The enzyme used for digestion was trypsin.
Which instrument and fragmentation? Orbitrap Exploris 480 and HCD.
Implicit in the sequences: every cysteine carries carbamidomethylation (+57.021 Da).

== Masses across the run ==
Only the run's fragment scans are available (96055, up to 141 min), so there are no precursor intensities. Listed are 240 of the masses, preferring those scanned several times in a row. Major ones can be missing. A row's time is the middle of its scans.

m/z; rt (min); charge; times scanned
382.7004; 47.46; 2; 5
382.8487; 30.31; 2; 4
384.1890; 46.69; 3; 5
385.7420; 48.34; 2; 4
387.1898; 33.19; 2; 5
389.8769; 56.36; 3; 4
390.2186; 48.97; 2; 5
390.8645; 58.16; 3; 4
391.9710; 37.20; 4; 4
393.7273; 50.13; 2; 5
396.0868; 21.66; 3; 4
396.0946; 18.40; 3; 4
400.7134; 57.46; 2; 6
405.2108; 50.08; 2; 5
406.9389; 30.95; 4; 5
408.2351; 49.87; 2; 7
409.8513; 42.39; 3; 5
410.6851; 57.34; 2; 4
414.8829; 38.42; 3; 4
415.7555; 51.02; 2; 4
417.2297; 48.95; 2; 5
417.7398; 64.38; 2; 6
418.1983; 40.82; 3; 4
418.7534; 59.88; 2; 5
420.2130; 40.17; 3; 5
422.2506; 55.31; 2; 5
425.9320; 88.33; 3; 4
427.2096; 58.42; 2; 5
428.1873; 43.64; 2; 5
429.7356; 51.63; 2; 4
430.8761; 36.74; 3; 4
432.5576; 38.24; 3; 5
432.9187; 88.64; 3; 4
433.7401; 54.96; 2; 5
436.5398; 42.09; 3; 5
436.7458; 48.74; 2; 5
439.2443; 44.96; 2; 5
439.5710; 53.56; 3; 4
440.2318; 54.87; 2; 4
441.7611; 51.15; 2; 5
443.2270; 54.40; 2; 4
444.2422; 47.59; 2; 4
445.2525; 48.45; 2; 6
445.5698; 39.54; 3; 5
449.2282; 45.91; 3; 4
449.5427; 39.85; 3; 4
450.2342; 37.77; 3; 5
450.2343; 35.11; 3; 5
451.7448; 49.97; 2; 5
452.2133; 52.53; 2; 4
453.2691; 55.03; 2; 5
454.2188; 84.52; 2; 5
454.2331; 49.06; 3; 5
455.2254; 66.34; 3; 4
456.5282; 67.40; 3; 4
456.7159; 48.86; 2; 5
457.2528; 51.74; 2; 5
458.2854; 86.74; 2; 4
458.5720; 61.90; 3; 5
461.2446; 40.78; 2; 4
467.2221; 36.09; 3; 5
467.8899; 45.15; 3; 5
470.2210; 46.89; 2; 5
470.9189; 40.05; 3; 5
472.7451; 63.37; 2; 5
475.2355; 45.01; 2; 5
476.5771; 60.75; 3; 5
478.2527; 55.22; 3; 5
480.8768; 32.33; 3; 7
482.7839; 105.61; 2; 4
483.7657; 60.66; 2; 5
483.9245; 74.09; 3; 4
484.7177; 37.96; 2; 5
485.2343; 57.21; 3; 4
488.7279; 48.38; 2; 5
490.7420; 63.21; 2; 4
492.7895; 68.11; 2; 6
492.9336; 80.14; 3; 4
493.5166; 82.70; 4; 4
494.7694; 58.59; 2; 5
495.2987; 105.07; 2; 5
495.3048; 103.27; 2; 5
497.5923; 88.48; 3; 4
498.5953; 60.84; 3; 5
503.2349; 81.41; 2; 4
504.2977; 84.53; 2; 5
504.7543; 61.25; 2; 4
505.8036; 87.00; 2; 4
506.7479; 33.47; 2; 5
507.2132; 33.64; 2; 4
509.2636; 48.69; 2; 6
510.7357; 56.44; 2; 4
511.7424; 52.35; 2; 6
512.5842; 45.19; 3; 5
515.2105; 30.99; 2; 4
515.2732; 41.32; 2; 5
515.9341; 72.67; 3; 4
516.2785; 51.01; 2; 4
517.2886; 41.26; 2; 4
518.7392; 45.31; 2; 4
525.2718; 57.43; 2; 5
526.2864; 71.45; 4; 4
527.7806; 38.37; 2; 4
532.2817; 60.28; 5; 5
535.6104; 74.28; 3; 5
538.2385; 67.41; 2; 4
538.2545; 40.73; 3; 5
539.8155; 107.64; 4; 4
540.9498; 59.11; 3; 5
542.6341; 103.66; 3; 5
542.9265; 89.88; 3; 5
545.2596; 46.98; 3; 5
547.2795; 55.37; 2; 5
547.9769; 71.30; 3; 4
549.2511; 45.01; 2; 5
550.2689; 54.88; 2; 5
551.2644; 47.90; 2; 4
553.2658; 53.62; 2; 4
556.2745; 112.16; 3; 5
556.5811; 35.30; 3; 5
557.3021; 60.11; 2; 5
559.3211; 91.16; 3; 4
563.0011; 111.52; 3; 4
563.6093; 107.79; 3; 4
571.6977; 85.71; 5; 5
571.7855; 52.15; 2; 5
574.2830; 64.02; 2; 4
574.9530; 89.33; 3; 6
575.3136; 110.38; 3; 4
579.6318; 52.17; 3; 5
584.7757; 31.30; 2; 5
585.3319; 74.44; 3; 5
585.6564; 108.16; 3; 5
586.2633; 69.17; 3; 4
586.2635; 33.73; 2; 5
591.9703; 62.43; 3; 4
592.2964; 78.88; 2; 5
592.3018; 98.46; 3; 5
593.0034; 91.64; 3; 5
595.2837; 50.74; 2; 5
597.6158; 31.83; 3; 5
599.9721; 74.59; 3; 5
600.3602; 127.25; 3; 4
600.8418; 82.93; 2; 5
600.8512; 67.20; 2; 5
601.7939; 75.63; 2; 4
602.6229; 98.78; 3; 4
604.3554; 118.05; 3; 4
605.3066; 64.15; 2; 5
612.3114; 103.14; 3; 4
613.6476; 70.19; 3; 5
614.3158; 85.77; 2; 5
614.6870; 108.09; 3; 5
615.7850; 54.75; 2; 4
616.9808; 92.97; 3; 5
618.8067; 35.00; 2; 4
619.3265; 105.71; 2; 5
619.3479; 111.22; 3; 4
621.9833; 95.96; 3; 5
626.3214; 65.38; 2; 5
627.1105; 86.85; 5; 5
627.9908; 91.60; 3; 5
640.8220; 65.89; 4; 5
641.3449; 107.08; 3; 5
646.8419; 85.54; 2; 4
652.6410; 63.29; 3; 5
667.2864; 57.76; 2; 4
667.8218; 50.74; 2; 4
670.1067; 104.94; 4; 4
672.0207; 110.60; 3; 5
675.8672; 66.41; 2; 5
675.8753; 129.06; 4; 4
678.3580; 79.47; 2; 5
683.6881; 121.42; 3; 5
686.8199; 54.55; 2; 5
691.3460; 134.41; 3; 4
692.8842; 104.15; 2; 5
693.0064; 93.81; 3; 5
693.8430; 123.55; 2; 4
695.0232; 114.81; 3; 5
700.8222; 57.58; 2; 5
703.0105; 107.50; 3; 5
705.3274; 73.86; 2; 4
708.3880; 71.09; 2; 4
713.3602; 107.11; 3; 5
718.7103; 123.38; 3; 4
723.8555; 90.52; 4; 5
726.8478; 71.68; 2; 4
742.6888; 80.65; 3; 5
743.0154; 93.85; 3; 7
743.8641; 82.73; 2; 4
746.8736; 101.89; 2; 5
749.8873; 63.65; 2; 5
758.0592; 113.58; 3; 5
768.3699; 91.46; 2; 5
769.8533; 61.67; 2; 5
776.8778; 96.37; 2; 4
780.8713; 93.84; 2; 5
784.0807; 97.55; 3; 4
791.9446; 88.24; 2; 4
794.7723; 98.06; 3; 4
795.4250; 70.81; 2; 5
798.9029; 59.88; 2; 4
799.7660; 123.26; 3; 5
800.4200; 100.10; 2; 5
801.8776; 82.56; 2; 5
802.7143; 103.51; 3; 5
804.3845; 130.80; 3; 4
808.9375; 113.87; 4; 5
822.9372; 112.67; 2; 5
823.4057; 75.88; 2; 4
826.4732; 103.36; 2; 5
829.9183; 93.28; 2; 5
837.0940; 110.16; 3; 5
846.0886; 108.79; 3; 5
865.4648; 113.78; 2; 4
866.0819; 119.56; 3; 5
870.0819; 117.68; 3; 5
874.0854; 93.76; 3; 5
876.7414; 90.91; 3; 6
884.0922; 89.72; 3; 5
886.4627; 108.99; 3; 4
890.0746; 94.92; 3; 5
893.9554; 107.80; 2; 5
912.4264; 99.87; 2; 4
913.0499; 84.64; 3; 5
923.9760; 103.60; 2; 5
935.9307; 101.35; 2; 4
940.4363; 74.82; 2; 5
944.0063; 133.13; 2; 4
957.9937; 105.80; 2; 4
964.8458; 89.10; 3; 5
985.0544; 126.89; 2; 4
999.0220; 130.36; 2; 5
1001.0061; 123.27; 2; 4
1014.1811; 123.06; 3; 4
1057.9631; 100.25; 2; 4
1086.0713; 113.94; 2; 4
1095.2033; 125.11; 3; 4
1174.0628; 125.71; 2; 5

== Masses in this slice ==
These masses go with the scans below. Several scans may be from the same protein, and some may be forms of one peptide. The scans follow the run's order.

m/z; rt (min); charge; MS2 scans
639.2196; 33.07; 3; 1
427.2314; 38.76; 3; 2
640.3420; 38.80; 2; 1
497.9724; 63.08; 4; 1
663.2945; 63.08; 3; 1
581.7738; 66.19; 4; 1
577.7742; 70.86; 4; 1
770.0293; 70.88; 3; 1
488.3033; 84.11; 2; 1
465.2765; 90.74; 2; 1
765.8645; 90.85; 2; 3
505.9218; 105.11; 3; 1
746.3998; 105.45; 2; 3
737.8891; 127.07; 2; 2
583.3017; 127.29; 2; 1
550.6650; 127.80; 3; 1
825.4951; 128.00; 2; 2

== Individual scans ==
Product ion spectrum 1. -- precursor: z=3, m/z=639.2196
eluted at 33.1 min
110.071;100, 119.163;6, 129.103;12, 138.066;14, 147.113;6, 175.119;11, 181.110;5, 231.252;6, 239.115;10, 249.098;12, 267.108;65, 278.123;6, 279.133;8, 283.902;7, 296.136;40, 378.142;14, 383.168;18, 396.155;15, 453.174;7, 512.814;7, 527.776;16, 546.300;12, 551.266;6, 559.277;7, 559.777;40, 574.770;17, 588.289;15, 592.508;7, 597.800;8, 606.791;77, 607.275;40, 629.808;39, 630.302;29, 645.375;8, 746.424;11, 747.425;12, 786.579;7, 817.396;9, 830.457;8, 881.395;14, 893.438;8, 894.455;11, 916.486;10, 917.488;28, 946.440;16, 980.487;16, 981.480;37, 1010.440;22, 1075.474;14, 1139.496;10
Top hit: unassigned

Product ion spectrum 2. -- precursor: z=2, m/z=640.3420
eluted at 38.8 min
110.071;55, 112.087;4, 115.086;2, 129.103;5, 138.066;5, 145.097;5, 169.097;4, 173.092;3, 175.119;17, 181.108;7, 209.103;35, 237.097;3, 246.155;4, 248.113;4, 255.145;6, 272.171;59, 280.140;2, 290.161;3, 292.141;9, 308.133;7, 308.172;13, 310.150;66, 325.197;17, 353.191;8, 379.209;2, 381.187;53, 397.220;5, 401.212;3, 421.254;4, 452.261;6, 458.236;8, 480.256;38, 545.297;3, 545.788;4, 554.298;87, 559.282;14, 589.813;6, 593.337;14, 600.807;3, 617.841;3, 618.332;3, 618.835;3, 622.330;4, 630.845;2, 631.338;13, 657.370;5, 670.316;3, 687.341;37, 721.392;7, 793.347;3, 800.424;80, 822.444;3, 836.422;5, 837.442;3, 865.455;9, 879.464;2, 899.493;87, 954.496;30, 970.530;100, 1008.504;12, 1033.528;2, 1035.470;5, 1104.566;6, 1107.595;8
Top hit: TAHAVIQTGEPR (prob. 99%)
Protein: Fucose uptake protein (fucU, Q1MM22, Rhizobium johnstonii)
Peak labels: 110.071 is Imm-H | 112.087 is Imm-R-NH3 | 145.097 is a2 | 173.092 is b2 | 175.119 is y1 | 181.108 is internal AH-CO | 209.103 is internal AH | 255.145 is y2-NH3 | 272.171 is y2 | 280.140 is internal AHA | 292.141 is b3-H2O | 308.172 is internal HAV | 310.150 is b3 | 353.191 is a4 | 379.209 is internal AHAV | 381.187 is b4 | 401.212 is y3 | 421.254 is internal HAVI | 452.261 is a5 | 458.236 is y4 | 480.256 is b5 | 545.297 is y10-H2O²⁺ | 545.788 is y10-NH3²⁺ | 554.298 is y10²⁺ | 559.282 is y5 | 589.813 is y11²⁺ | 593.337 is b6 | 631.338 is p-H2O²⁺ | 670.316 is y6-NH3 | 687.341 is y6 | 721.392 is b7 | 800.424 is y7 | 822.444 is b8 | 879.464 is b9 | 899.493 is y8 | 970.530 is y9 | 1008.504 is b10 | 1107.595 is y10

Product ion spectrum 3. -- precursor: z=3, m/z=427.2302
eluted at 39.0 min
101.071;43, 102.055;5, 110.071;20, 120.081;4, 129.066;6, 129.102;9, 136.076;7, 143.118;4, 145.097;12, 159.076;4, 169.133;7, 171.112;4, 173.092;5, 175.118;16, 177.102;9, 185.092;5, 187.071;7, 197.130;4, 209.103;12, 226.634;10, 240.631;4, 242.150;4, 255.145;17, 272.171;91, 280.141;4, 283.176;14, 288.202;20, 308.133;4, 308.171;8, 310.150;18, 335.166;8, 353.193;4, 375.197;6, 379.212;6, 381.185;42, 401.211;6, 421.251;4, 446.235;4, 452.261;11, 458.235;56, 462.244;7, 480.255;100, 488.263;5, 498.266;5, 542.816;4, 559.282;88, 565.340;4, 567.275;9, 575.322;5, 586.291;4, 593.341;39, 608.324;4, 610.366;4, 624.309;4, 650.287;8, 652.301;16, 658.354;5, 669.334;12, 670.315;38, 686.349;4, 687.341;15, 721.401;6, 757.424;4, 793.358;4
The same neutral mass as scan 2, at another charge and at about the same time. Shared peaks include scan 2's b6, b7, y1, y2, y3, y4, y5 and y6.
Top hit: TAHAVIQTGEPR (prob. 99%)
Protein: Fucose uptake protein (fucU, Q1MM22, Rhizobium johnstonii)
Peak labels: 101.071 is Imm-Q | 102.055 is Imm-E | 110.071 is Imm-H | 143.118 is internal AV-CO | 145.097 is a2 | 159.076 is internal TG | 171.112 is internal AV | 173.092 is b2 | 175.118 is y1 | 187.071 is internal GE | 209.103 is internal AH | 240.631 is b5²⁺ | 242.150 is internal IQ | 255.145 is y2-NH3 | 272.171 is y2 | 280.141 is y5²⁺ | 308.171 is internal HAV | 310.150 is b3 | 335.166 is y6-H2O²⁺ | 353.193 is a4 | 381.185 is b4 | 401.211 is y3 | 452.261 is a5 | 458.235 is y4 | 462.244 is b5-H2O | 480.255 is b5 | 559.282 is y5 | 565.340 is a6 | 593.341 is b6 | 669.334 is y6-H2O | 670.315 is y6-NH3 | 687.341 is y6 | 721.401 is b7

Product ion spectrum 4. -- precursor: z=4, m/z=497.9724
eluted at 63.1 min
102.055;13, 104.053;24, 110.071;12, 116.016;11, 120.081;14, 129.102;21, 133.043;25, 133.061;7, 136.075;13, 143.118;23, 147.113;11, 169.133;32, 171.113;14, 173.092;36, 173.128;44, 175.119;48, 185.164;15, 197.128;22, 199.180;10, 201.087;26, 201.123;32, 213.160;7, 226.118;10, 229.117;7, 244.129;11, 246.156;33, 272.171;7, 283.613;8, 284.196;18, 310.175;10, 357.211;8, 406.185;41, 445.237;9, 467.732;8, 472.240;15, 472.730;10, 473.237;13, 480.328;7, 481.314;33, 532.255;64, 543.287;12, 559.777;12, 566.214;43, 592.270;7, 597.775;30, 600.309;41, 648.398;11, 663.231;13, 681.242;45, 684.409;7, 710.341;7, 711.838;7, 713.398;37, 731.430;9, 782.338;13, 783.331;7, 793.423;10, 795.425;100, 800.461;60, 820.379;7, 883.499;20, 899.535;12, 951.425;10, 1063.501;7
Top hit: DKLDPVHEEMIDCCAR via the M+1 peak (prob. 99%)
Protein: Fucose uptake protein (fucU, Q1MM22, Rhizobium johnstonii)
Peak labels: 102.055 is Imm-E | 104.053 is Imm-M | 110.071 is Imm-H | 133.043 is Imm-C(cam) | 175.119 is y1 | 226.118 is b2-H2O | 244.129 is b2 | 246.156 is y2 | 283.613 is y4²⁺ | 357.211 is b3 | 406.185 is y3 | 467.732 is b8²⁺ | 472.240 is b4 | 532.255 is b9²⁺ | 566.214 is y4 | 592.270 is internal PVHEE | 597.775 is b10²⁺ | 663.231 is y5-H2O | 681.242 is y5 | 711.838 is b12²⁺ | 783.331 is b13-NH3²⁺ | 1063.501 is b9

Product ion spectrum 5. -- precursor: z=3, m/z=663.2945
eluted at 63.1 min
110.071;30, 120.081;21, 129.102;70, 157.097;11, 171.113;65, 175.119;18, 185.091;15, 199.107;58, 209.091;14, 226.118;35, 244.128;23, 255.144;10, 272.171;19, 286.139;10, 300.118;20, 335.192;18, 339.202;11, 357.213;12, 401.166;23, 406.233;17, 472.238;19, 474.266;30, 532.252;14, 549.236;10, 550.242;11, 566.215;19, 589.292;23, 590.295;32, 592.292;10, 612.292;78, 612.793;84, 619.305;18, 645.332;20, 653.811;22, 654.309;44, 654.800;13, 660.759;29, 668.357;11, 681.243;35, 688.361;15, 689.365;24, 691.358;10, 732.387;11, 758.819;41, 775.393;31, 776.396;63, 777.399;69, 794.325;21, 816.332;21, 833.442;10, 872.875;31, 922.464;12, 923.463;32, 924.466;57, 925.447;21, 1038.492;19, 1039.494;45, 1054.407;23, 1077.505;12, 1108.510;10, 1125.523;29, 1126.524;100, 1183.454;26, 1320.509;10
Top hit: DKLDPVHEEMIDCCAR (prob. 99%)
Protein: Fucose uptake protein (fucU, Q1MM22, Rhizobium johnstonii)
Peak labels: 110.071 is Imm-H | 175.119 is y1 | 226.118 is b2-H2O | 244.128 is b2 | 339.202 is b3-H2O | 357.213 is b3 | 472.238 is b4 | 532.252 is b9²⁺ | 566.215 is y4 | 660.759 is y10²⁺ | 668.357 is b6 | 681.243 is y5 | 758.819 is y12²⁺ | 794.325 is y6 | 816.332 is y13²⁺ | 872.875 is y14²⁺ | 1054.407 is y8 | 1183.454 is y9 | 1320.509 is y10
Likely also present: TPSDFSVDTTPR [z=2] - 199.107 is b2 | 272.171 is y2 | 286.139 is b3 | 401.166 is b4 | 474.266 is y4 | 589.292 is y5 | 688.361 is y6 | 775.393 is y7 | 922.464 is y8

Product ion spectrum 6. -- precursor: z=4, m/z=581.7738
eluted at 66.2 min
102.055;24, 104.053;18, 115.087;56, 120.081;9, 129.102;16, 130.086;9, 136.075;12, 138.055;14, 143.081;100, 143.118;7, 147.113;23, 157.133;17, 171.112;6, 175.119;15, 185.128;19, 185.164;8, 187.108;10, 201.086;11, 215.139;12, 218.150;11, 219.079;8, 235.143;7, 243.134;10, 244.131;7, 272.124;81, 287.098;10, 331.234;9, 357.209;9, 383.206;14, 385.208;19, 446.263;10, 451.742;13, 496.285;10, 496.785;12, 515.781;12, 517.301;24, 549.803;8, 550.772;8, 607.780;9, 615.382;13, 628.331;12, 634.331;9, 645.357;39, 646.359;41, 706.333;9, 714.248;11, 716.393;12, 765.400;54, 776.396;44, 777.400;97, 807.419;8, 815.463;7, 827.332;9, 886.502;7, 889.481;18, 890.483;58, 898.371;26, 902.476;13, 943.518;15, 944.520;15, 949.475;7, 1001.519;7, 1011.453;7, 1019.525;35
Top hit: AM[+15.9949]GHGDEIAIVDGNYPGVEHAR (prob. 90%)
Protein: Fucose uptake protein (fucU, Q1MM22, Rhizobium johnstonii)
Peak labels: 102.055 is Imm-E | 104.053 is Imm-M | 136.075 is Imm-Y | 175.119 is y1 | 219.079 is b2 | 383.206 is y7²⁺ | 607.780 is y11²⁺ | 714.248 is b7 | 765.400 is y7 | 827.332 is b8 | 898.371 is b9 | 1011.453 is b10
Likely also present: AAELMQADLAK [z=2] - 143.081 is b2 | 147.113 is y1 | 218.150 is y2 | 272.124 is b3 | 331.234 is y3 | 385.208 is b4 | 446.263 is y4 | 645.357 is y6 | 776.396 is y7 | 889.481 is y8

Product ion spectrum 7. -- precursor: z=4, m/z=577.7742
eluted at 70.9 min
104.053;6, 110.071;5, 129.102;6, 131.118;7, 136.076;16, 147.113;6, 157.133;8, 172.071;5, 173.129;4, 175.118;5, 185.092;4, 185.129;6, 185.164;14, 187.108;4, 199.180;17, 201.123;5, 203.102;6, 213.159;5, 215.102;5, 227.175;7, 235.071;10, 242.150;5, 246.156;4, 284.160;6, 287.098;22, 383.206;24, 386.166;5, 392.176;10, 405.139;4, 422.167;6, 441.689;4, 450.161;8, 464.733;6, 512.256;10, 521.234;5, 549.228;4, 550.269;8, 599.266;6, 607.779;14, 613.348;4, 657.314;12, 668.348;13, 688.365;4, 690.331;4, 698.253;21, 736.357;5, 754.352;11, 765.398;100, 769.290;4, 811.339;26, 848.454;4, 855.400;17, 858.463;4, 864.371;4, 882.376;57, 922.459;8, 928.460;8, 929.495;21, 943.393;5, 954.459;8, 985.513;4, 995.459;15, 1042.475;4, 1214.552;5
Compared with scan 6, this peptide measures about 16.00 Da lighter. Recurring here: scan 6's y1, y7, y7²⁺ and y11²⁺. Shifted by that mass: scan 6's b7 to 698.253, b8 to 811.339, b9 to 882.376, b10 to 995.459.
Top hit: AMGHGDEIAIVDGNYPGVEHAR (prob. 99%)
Protein: Fucose uptake protein (fucU, Q1MM22, Rhizobium johnstonii)
Peak labels: 104.053 is Imm-M | 110.071 is Imm-H | 136.076 is Imm-Y | 157.133 is internal IA-CO | 172.071 is internal GN | 175.118 is y1 | 185.129 is internal IA | 185.164 is internal IV-CO | 187.108 is internal VD-CO | 213.159 is internal IV | 215.102 is internal VD | 246.156 is y2 | 287.098 is internal DGN | 383.206 is y7²⁺ | 386.166 is internal VDGN | 441.689 is b9²⁺ | 450.161 is internal DGNY | 464.733 is y8²⁺ | 512.256 is y4 | 550.269 is y10²⁺ | 599.266 is y11-NH3²⁺ | 607.779 is y11²⁺ | 657.314 is y12²⁺ | 668.348 is y6 | 698.253 is b7 | 765.398 is y7 | 811.339 is b8 | 864.371 is b9-H2O | 882.376 is b9 | 928.460 is y8 | 995.459 is b10 | 1214.552 is y11

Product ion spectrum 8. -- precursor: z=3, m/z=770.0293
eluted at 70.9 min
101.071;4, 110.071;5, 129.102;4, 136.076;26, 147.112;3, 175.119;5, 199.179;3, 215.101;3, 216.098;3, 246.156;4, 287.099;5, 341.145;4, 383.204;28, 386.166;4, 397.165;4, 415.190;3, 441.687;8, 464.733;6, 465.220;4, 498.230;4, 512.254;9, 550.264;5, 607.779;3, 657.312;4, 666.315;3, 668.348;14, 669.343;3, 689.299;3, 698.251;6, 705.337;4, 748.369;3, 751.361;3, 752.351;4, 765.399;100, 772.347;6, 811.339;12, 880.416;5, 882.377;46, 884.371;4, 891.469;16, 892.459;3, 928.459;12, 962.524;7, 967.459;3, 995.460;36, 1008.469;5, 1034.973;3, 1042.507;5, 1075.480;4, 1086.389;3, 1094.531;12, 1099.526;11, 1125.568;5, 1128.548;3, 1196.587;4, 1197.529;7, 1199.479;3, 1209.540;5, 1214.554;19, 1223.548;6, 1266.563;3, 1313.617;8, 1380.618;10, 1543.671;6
Same neutral mass as scan 7, at another charge and at about the same time. Recurring here: scan 7's y7, y7²⁺, y8, y8²⁺, y10²⁺, y11, y11²⁺ and y12²⁺.
Top hit: AMGHGDEIAIVDGNYPGVEHAR (prob. 99%)
Protein: Fucose uptake protein (fucU, Q1MM22, Rhizobium johnstonii)
Peak labels: 110.071 is Imm-H | 136.076 is Imm-Y | 175.119 is y1 | 215.101 is internal VD | 246.156 is y2 | 287.099 is internal DGN | 383.204 is y7²⁺ | 386.166 is internal VDGN | 397.165 is b4 | 441.687 is b9²⁺ | 464.733 is y8²⁺ | 498.230 is b10²⁺ | 512.254 is y4 | 550.264 is y10²⁺ | 607.779 is y11²⁺ | 657.312 is y12²⁺ | 668.348 is y6 | 698.251 is b7 | 705.337 is y13-NH3²⁺ | 748.369 is y7-NH3 | 765.399 is y7 | 772.347 is b15²⁺ | 811.339 is b8 | 882.377 is b9 | 928.459 is y8 | 967.459 is a10 | 995.460 is b10 | 1042.507 is y9 | 1094.531 is b11 | 1099.526 is y10 | 1197.529 is y11-NH3 | 1209.540 is b12 | 1214.554 is y11 | 1266.563 is b13 | 1313.617 is y12 | 1380.618 is b14 | 1543.671 is b15

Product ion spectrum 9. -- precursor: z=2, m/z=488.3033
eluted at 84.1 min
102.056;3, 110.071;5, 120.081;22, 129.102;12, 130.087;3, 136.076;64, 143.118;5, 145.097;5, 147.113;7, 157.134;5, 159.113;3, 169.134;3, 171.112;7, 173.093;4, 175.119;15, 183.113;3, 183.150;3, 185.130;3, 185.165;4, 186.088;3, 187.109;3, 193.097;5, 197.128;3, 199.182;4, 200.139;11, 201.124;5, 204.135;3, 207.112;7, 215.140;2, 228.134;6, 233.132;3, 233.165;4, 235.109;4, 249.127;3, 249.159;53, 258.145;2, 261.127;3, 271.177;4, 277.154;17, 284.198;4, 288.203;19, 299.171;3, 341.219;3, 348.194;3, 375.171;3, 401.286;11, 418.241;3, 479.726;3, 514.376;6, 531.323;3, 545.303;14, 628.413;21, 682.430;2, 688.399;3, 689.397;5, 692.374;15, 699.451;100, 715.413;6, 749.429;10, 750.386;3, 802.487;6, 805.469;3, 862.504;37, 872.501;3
Top hit: LYANIILR (prob. 99%)
Protein: Fucose uptake protein (fucU, Q1MM22, Rhizobium johnstonii)
Peak labels: 136.076 is Imm-Y | 175.119 is y1 | 186.088 is internal AN | 200.139 is internal NI-CO | 207.112 is internal YA-CO | 228.134 is internal NI | 235.109 is internal YA | 249.159 is a2 | 271.177 is y2-NH3 | 277.154 is b2 | 288.203 is y2 | 299.171 is internal ANI | 341.219 is internal NII | 348.194 is b3 | 401.286 is y3 | 514.376 is y4 | 628.413 is y5 | 682.430 is y6-NH3 | 688.399 is b6 | 699.451 is y6 | 862.504 is y7

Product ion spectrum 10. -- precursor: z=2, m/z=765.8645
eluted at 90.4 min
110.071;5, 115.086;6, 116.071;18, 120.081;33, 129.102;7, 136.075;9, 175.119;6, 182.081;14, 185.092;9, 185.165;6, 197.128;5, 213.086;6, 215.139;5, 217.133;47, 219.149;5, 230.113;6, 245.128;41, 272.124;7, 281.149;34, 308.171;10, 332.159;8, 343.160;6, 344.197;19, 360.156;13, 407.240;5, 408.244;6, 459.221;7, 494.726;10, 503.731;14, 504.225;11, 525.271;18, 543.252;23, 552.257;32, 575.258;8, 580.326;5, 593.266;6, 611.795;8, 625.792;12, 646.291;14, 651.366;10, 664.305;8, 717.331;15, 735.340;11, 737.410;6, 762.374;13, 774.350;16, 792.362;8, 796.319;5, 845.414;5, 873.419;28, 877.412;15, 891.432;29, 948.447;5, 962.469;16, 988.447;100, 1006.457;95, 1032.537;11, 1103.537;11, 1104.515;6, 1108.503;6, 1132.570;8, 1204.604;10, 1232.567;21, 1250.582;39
Top hit: EPGTHAAAGVDPFVY (prob. 99%)
Protein: Fucose uptake protein (fucU, Q1MM22, Rhizobium johnstonii)
Peak labels: 110.071 is Imm-H | 120.081 is Imm-F | 136.075 is Imm-Y | 182.081 is y1 | 185.092 is internal DP-CO | 213.086 is internal DP | 217.133 is internal PF-CO | 245.128 is internal PF | 272.124 is internal GVD | 281.149 is y2 | 343.160 is internal AGVD | 344.197 is internal PFV | 360.156 is internal DPF | 459.221 is internal VDPF | 494.726 is b11-H2O²⁺ | 503.731 is b11²⁺ | 525.271 is y4 | 543.252 is b12-H2O²⁺ | 552.257 is b12²⁺ | 575.258 is b6-H2O | 593.266 is b6 | 625.792 is b13²⁺ | 646.291 is b7-H2O | 664.305 is b7 | 717.331 is b8-H2O | 735.340 is b8 | 774.350 is b9-H2O | 792.362 is b9 | 873.419 is b10-H2O | 891.432 is b10 | 988.447 is b11-H2O | 1006.457 is b11 | 1232.567 is b13-H2O | 1250.582 is b13

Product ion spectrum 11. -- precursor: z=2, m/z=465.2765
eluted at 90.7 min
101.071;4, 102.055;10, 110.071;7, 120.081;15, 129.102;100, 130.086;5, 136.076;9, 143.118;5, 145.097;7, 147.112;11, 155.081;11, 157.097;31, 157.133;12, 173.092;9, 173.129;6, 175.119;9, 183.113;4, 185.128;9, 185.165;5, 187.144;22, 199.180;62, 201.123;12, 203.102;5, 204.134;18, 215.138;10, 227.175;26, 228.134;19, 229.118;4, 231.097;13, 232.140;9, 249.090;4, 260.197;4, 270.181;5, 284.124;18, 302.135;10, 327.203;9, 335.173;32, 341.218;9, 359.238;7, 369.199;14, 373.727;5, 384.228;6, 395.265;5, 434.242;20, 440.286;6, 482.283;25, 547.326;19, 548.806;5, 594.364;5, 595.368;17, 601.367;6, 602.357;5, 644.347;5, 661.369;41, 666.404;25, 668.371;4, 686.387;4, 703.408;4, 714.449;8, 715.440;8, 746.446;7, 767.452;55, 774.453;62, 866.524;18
Top hit: no peptide assigned
Several fragments fit a peptide of similar m/z: ILATEVTAILHGR [z=3] - 175.119 is y1 | 227.175 is b2 | 232.140 is y2 | 369.199 is y3 | 482.283 is y4 | 595.368 is y5 | 666.404 is y6 | 767.452 is y7 | 866.524 is y8

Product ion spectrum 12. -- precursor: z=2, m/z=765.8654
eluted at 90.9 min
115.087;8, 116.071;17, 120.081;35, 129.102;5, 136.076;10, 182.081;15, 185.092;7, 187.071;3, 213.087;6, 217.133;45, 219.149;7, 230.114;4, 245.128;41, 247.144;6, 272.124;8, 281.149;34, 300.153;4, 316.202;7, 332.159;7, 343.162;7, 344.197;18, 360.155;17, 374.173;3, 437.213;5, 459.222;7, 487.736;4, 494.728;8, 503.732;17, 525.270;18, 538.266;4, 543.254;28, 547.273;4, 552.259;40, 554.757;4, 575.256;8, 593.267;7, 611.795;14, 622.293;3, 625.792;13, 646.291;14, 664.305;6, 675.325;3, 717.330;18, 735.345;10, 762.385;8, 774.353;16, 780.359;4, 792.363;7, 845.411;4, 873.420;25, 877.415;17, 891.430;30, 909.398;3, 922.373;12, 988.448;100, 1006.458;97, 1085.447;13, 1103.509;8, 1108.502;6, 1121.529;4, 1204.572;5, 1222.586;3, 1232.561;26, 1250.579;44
Same precursor as scan 10 and at about the same time. Recurring here: scan 10's b11, b11²⁺, b12²⁺, b13, b13²⁺, y1, y2 and y4.
Top hit: EPGTHAAAGVDPFVY (prob. 99%)
Protein: Fucose uptake protein (fucU, Q1MM22, Rhizobium johnstonii)
Peak labels: 120.081 is Imm-F | 136.076 is Imm-Y | 182.081 is y1 | 185.092 is internal DP-CO | 213.087 is internal DP | 217.133 is internal PF-CO | 219.149 is internal FV-CO | 245.128 is internal PF | 247.144 is internal FV | 272.124 is internal GVD | 281.149 is y2 | 343.162 is internal AGVD | 344.197 is internal PFV | 360.155 is internal DPF | 437.213 is b10-H2O²⁺ | 459.222 is internal VDPF | 494.728 is b11-H2O²⁺ | 503.732 is b11²⁺ | 525.270 is y4 | 543.254 is b12-H2O²⁺ | 552.259 is b12²⁺ | 575.256 is b6-H2O | 593.267 is b6 | 625.792 is b13²⁺ | 646.291 is b7-H2O | 664.305 is b7 | 675.325 is b14²⁺ | 717.330 is b8-H2O | 735.345 is b8 | 774.353 is b9-H2O | 792.363 is b9 | 873.420 is b10-H2O | 891.430 is b10 | 988.448 is b11-H2O | 1006.458 is b11 | 1103.509 is b12 | 1222.586 is a13 | 1232.561 is b13-H2O | 1250.579 is b13

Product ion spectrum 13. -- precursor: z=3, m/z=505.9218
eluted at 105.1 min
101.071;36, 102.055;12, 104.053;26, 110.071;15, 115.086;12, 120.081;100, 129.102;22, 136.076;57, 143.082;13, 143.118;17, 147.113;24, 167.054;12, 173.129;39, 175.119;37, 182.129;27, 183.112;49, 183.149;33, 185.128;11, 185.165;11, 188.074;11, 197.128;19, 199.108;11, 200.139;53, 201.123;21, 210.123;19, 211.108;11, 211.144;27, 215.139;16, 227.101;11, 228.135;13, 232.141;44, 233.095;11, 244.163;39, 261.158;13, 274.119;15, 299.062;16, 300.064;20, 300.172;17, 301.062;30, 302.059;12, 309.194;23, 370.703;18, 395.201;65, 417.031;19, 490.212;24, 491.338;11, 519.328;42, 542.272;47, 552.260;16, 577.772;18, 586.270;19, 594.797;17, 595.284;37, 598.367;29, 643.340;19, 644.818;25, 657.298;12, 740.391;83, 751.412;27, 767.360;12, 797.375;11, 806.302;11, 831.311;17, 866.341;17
Top hit: QVVPLIGQDFYGR and an aluminium ion in place of three protons (+23.958 Da), position not fixed by the fragments (prob. 90%)
Protein: Fucose uptake protein (fucU, Q1MM22, Rhizobium johnstonii)
Peak labels: 101.071 is a1 | 120.081 is Imm-F | 136.076 is Imm-Y | 175.119 is y1 | 183.149 is internal PL-CO | 197.128 is internal VP | 200.139 is a2 | 210.123 is b2-H2O | 211.108 is b2-NH3 | 211.144 is internal PL | 228.135 is b2 | 232.141 is y2 | 309.194 is b3-H2O | 395.201 is y3 | 490.212 is y8²⁺ | 519.328 is b5-H2O | 542.272 is y4 | 595.284 is y10²⁺ | 644.818 is y11²⁺ | 866.341 is y7

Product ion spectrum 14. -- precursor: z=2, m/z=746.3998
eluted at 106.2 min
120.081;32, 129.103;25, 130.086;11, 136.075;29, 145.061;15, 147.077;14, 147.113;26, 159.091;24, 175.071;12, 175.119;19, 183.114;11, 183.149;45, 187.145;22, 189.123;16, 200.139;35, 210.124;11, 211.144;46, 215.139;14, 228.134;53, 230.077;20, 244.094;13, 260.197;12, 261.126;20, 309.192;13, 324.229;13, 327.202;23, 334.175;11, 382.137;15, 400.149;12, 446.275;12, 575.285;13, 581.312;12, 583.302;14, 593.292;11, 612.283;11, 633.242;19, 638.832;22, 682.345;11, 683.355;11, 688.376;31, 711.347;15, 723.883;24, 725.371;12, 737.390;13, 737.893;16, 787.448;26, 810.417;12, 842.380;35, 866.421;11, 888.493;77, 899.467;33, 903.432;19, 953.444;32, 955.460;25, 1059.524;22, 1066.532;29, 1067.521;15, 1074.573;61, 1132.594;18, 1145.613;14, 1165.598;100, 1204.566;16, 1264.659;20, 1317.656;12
Against scan 13, the neutral mass is about 23.96 Da lighter. The peaks in common include scan 13's b2 and y1. Shifted by that mass, divided by the ion's charge: scan 13's y7 to 842.380, y10²⁺ to 583.302.
Top hit: QVVPLIGQDFYGR (prob. 90%)
Protein: Fucose uptake protein (fucU, Q1MM22, Rhizobium johnstonii)
Peak labels: 120.081 is Imm-F | 136.075 is Imm-Y | 175.119 is y1 | 200.139 is a2 | 210.124 is b2-H2O | 228.134 is b2 | 309.192 is b3-H2O | 324.229 is internal PLI | 327.202 is b3 | 583.302 is y10²⁺ | 737.390 is p-H2O²⁺ | 737.893 is p-NH3²⁺ | 842.380 is y7 | 955.460 is y8 | 1165.598 is y10 | 1264.659 is y11
Likely also present: SSDGAWTVNQWLK [z=2] - 147.113 is y1 | 175.071 is b2 | 260.197 is y2 | 446.275 is y3 | 688.376 is y5 | 787.448 is y6 | 888.493 is y7 | 1074.573 is y8 | 1145.613 is y9 | 1317.656 is y11

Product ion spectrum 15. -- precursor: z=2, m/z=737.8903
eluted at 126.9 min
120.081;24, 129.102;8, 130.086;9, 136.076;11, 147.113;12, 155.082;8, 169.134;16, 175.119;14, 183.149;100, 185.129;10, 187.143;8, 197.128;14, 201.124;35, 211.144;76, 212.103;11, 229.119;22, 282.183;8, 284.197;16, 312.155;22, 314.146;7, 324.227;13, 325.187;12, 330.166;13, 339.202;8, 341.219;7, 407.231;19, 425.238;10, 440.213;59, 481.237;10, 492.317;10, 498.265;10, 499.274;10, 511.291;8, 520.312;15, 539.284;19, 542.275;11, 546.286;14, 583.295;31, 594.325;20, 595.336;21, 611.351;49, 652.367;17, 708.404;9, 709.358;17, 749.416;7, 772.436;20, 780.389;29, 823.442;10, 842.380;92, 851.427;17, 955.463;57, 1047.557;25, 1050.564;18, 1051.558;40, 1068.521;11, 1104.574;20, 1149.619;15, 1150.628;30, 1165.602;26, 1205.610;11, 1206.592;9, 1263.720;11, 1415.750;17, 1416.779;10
Compared with scan 14, this peptide measures about 17.02 Da lighter. Shared peaks include scan 14's y1, y7, y8 and y10.
Top hit: [-17.0265]-QVVPLIGQDFYGR (prob. 99%)
Protein: Fucose uptake protein (fucU, Q1MM22, Rhizobium johnstonii)
Peak labels: 120.081 is Imm-F | 136.076 is Imm-Y | 175.119 is y1 | 282.183 is a3 | 284.197 is internal LIG | 324.227 is internal PLI | 407.231 is b4 | 492.317 is a5 | 520.312 is b5 | 542.275 is y4 | 842.380 is y7 | 955.463 is y8 | 1165.602 is y10

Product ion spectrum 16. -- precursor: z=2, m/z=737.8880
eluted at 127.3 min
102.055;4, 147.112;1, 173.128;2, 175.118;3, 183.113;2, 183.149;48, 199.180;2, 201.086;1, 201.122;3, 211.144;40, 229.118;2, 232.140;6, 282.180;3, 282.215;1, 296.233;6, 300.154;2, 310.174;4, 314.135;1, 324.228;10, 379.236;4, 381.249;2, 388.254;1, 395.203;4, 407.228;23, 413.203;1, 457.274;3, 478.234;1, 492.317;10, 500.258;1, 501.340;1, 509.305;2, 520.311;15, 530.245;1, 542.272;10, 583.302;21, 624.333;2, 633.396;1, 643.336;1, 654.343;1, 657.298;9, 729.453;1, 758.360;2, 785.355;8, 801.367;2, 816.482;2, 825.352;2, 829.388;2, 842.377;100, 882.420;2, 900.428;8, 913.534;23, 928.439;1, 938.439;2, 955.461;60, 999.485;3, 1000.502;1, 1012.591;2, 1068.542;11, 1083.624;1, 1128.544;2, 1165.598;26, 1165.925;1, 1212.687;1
The same precursor as scan 15 and at about the same time. The peaks in common include that scan's b4, b5, y1, y4, y7, y8 and y10.
Top hit: [-17.0265]-QVVPLIGQDFYGR (prob. 99%)
Protein: Fucose uptake protein (fucU, Q1MM22, Rhizobium johnstonii)
Peak labels: 175.118 is y1 | 183.113 is a2 | 183.149 is internal PL-CO | 211.144 is internal PL | 232.140 is y2 | 282.180 is a3 | 310.174 is b3 | 324.228 is internal PLI | 379.236 is a4 | 381.249 is internal PLIG | 395.203 is y3 | 407.228 is b4 | 478.234 is y8²⁺ | 492.317 is a5 | 509.305 is internal PLIGQ | 520.311 is b5 | 542.272 is y4 | 583.302 is y10²⁺ | 624.333 is internal PLIGQD | 633.396 is b6 | 657.298 is y5 | 785.355 is y6 | 825.352 is y7-NH3 | 842.377 is y7 | 938.439 is y8-NH3 | 955.461 is y8 | 1068.542 is y9 | 1165.598 is y10

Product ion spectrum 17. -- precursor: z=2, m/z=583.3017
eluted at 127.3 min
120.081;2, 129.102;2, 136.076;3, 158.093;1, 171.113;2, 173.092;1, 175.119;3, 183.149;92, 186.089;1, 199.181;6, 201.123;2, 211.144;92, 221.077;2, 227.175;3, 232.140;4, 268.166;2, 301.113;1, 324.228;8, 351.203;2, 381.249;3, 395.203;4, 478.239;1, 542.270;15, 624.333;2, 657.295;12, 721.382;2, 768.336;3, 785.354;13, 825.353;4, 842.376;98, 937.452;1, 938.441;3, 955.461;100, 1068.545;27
Against scan 14, this peptide measures about 326.20 Da lighter. Shared peaks include that scan's y1, y7 and y8.
Top hit: PLIGQDFYGR (prob. 99%)
Protein: Fucose uptake protein (fucU, Q1MM22, Rhizobium johnstonii)
Peak labels: 120.081 is Imm-F | 136.076 is Imm-Y | 158.093 is y1-NH3 | 171.113 is internal IG | 175.119 is y1 | 183.149 is a2 | 186.089 is internal GQ | 199.181 is internal LI-CO | 211.144 is b2 | 227.175 is internal LI | 232.140 is y2 | 301.113 is internal GQD | 324.228 is b3 | 381.249 is b4 | 395.203 is y3 | 478.239 is y8²⁺ | 542.270 is y4 | 624.333 is b6 | 657.295 is y5 | 768.336 is y6-NH3 | 785.354 is y6 | 825.353 is y7-NH3 | 842.376 is y7 | 937.452 is y8-H2O | 938.441 is y8-NH3 | 955.461 is y8 | 1068.545 is y9

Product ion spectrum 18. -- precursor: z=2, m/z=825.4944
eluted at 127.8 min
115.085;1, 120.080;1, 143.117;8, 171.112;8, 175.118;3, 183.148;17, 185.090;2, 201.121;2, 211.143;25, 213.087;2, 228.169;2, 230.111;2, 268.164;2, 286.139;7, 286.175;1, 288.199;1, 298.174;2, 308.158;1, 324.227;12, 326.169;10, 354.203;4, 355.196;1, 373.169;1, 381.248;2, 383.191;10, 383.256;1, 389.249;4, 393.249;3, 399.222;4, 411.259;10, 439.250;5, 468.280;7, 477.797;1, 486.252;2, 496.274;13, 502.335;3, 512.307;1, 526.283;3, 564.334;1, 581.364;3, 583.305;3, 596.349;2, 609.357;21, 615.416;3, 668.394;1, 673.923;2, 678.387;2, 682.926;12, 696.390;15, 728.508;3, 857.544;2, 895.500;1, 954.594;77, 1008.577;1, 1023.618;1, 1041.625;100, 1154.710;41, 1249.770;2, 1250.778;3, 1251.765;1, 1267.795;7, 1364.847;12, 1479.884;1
Top hit: GLDPLLSPELLLTLR (prob. 99%)
Protein: Fucose uptake protein (fucU, Q1MM22, Rhizobium johnstonii)
Peak labels: 143.117 is a2 | 171.112 is b2 | 175.118 is y1 | 183.148 is internal PL-CO | 185.090 is internal SP | 201.121 is internal LS | 211.143 is internal PL | 213.087 is internal DP | 286.139 is b3 | 288.199 is y2 | 298.174 is internal LSP | 324.227 is internal PLL | 326.169 is internal LDP | 355.196 is a4 | 383.191 is b4 | 389.249 is y3 | 411.259 is internal PLLS | 439.250 is internal LDPL | 468.280 is a5 | 477.797 is y8²⁺ | 496.274 is b5 | 502.335 is y4 | 512.307 is y9-H2O²⁺ | 581.364 is a6 | 609.357 is b6 | 615.416 is y5 | 668.394 is a7 | 673.923 is y12-H2O²⁺ | 682.926 is y12²⁺ | 696.390 is b7 | 857.544 is y7 | 954.594 is y8 | 1023.618 is y9-H2O | 1041.625 is y9 | 1154.710 is y10 | 1250.778 is y11-NH3 | 1267.795 is y11 | 1364.847 is y12 | 1479.884 is y13

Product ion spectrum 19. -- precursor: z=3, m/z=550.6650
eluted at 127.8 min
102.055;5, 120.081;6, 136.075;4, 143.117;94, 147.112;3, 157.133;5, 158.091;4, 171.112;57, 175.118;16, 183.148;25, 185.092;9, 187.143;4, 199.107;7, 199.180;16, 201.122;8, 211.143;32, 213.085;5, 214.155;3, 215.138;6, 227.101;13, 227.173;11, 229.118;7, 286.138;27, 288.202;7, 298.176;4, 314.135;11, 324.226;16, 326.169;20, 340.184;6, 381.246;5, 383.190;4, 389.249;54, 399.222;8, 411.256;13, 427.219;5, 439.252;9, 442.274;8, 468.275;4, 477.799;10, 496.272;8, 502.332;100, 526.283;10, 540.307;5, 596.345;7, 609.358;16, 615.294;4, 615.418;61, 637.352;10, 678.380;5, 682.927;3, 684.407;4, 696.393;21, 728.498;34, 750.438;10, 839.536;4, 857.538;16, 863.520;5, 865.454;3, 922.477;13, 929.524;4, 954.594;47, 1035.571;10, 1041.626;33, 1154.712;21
The same neutral mass as scan 18, in a different charge state and at about the same time. Recurring here: that scan's y4, y5, y7, y8, y8²⁺, y9, y10 and y12²⁺.
Top hit: GLDPLLSPELLLTLR (prob. 99%)
Protein: Fucose uptake protein (fucU, Q1MM22, Rhizobium johnstonii)
Peak labels: 102.055 is Imm-E | 143.117 is a2 | 158.091 is y1-NH3 | 171.112 is b2 | 175.118 is y1 | 183.148 is internal PL-CO | 185.092 is internal SP | 187.143 is internal LT-CO | 199.107 is internal PE-CO | 199.180 is internal LL-CO | 201.122 is internal LS | 211.143 is internal PL | 213.085 is internal DP | 215.138 is internal LT | 227.101 is internal PE | 227.173 is internal LL | 229.118 is internal LD | 286.138 is b3 | 288.202 is y2 | 298.176 is internal LSP | 314.135 is internal SPE | 324.226 is internal PLL | 326.169 is internal LDP | 340.184 is internal PEL | 383.190 is b4 | 389.249 is y3 | 411.256 is internal PLLS | 427.219 is internal LSPE | 439.252 is internal LDPL | 477.799 is y8²⁺ | 496.272 is b5 | 502.332 is y4 | 609.358 is b6 | 615.418 is y5 | 637.352 is internal PLLSPE | 678.380 is b7-H2O | 682.927 is y12²⁺ | 696.393 is b7 | 728.498 is y6 | 839.536 is y7-H2O | 857.538 is y7 | 922.477 is b9 | 954.594 is y8 | 1035.571 is b10 | 1041.626 is y9 | 1154.712 is y10

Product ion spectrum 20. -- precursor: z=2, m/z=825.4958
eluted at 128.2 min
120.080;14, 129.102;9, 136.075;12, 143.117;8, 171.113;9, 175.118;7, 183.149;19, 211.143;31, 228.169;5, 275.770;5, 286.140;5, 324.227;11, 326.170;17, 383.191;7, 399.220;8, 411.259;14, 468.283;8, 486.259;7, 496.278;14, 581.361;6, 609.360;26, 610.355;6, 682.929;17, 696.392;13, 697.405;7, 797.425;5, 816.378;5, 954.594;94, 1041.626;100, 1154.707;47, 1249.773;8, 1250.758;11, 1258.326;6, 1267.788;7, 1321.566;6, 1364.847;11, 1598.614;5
Same precursor as scan 18 and at about the same time. The peaks in common include that scan's b7, y1, y8, y9, y10, y11, y12 and y12²⁺.
Top hit: GLDPLLSPELLLTLR (prob. 99%)
Protein: Fucose uptake protein (fucU, Q1MM22, Rhizobium johnstonii)
Peak labels: 143.117 is a2 | 171.113 is b2 | 175.118 is y1 | 183.149 is internal PL-CO | 211.143 is internal PL | 286.140 is b3 | 324.227 is internal PLL | 326.170 is internal LDP | 383.191 is b4 | 411.259 is internal PLLS | 468.283 is a5 | 496.278 is b5 | 581.361 is a6 | 609.360 is b6 | 682.929 is y12²⁺ | 696.392 is b7 | 954.594 is y8 | 1041.626 is y9 | 1154.707 is y10 | 1249.773 is y11-H2O | 1250.758 is y11-NH3 | 1267.788 is y11 | 1364.847 is y12

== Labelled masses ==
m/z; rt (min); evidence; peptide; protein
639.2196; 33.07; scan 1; not assigned; -
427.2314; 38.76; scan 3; TAHAVIQTGEPR; fucU
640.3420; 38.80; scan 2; TAHAVIQTGEPR; fucU
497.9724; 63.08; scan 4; DKLDPVHEEMIDCCAR via the M+1 peak; fucU
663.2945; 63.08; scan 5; DKLDPVHEEMIDCCAR; fucU
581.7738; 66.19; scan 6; AM[+15.9949]GHGDEIAIVDGNYPGVEHAR; fucU
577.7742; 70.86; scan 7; AMGHGDEIAIVDGNYPGVEHAR; fucU
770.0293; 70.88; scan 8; AMGHGDEIAIVDGNYPGVEHAR; fucU
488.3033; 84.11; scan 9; LYANIILR; fucU
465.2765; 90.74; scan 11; not assigned; -
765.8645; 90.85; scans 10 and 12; EPGTHAAAGVDPFVY; fucU
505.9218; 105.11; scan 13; QVVPLIGQDFYGR and an aluminium ion in place of three protons (+23.958 Da), position not fixed by the fragments; fucU
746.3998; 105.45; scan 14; QVVPLIGQDFYGR; fucU
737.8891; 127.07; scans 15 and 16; [-17.0265]-QVVPLIGQDFYGR; fucU
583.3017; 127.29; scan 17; PLIGQDFYGR; fucU
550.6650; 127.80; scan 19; GLDPLLSPELLLTLR; fucU
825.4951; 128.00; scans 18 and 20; GLDPLLSPELLLTLR; fucU

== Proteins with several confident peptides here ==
- Scans 2, 3, 4, 5, 6, 7, 8, 9, 10, 12, 13, 14, 15, 16, 17, 18, 19 and 20: 8 peptides of Fucose uptake protein (fucU, Q1MM22, Rhizobium johnstonii). These scans cover residues 4-40, 81-96, 102-114, 117-136 and 144-158 of its 158 residues.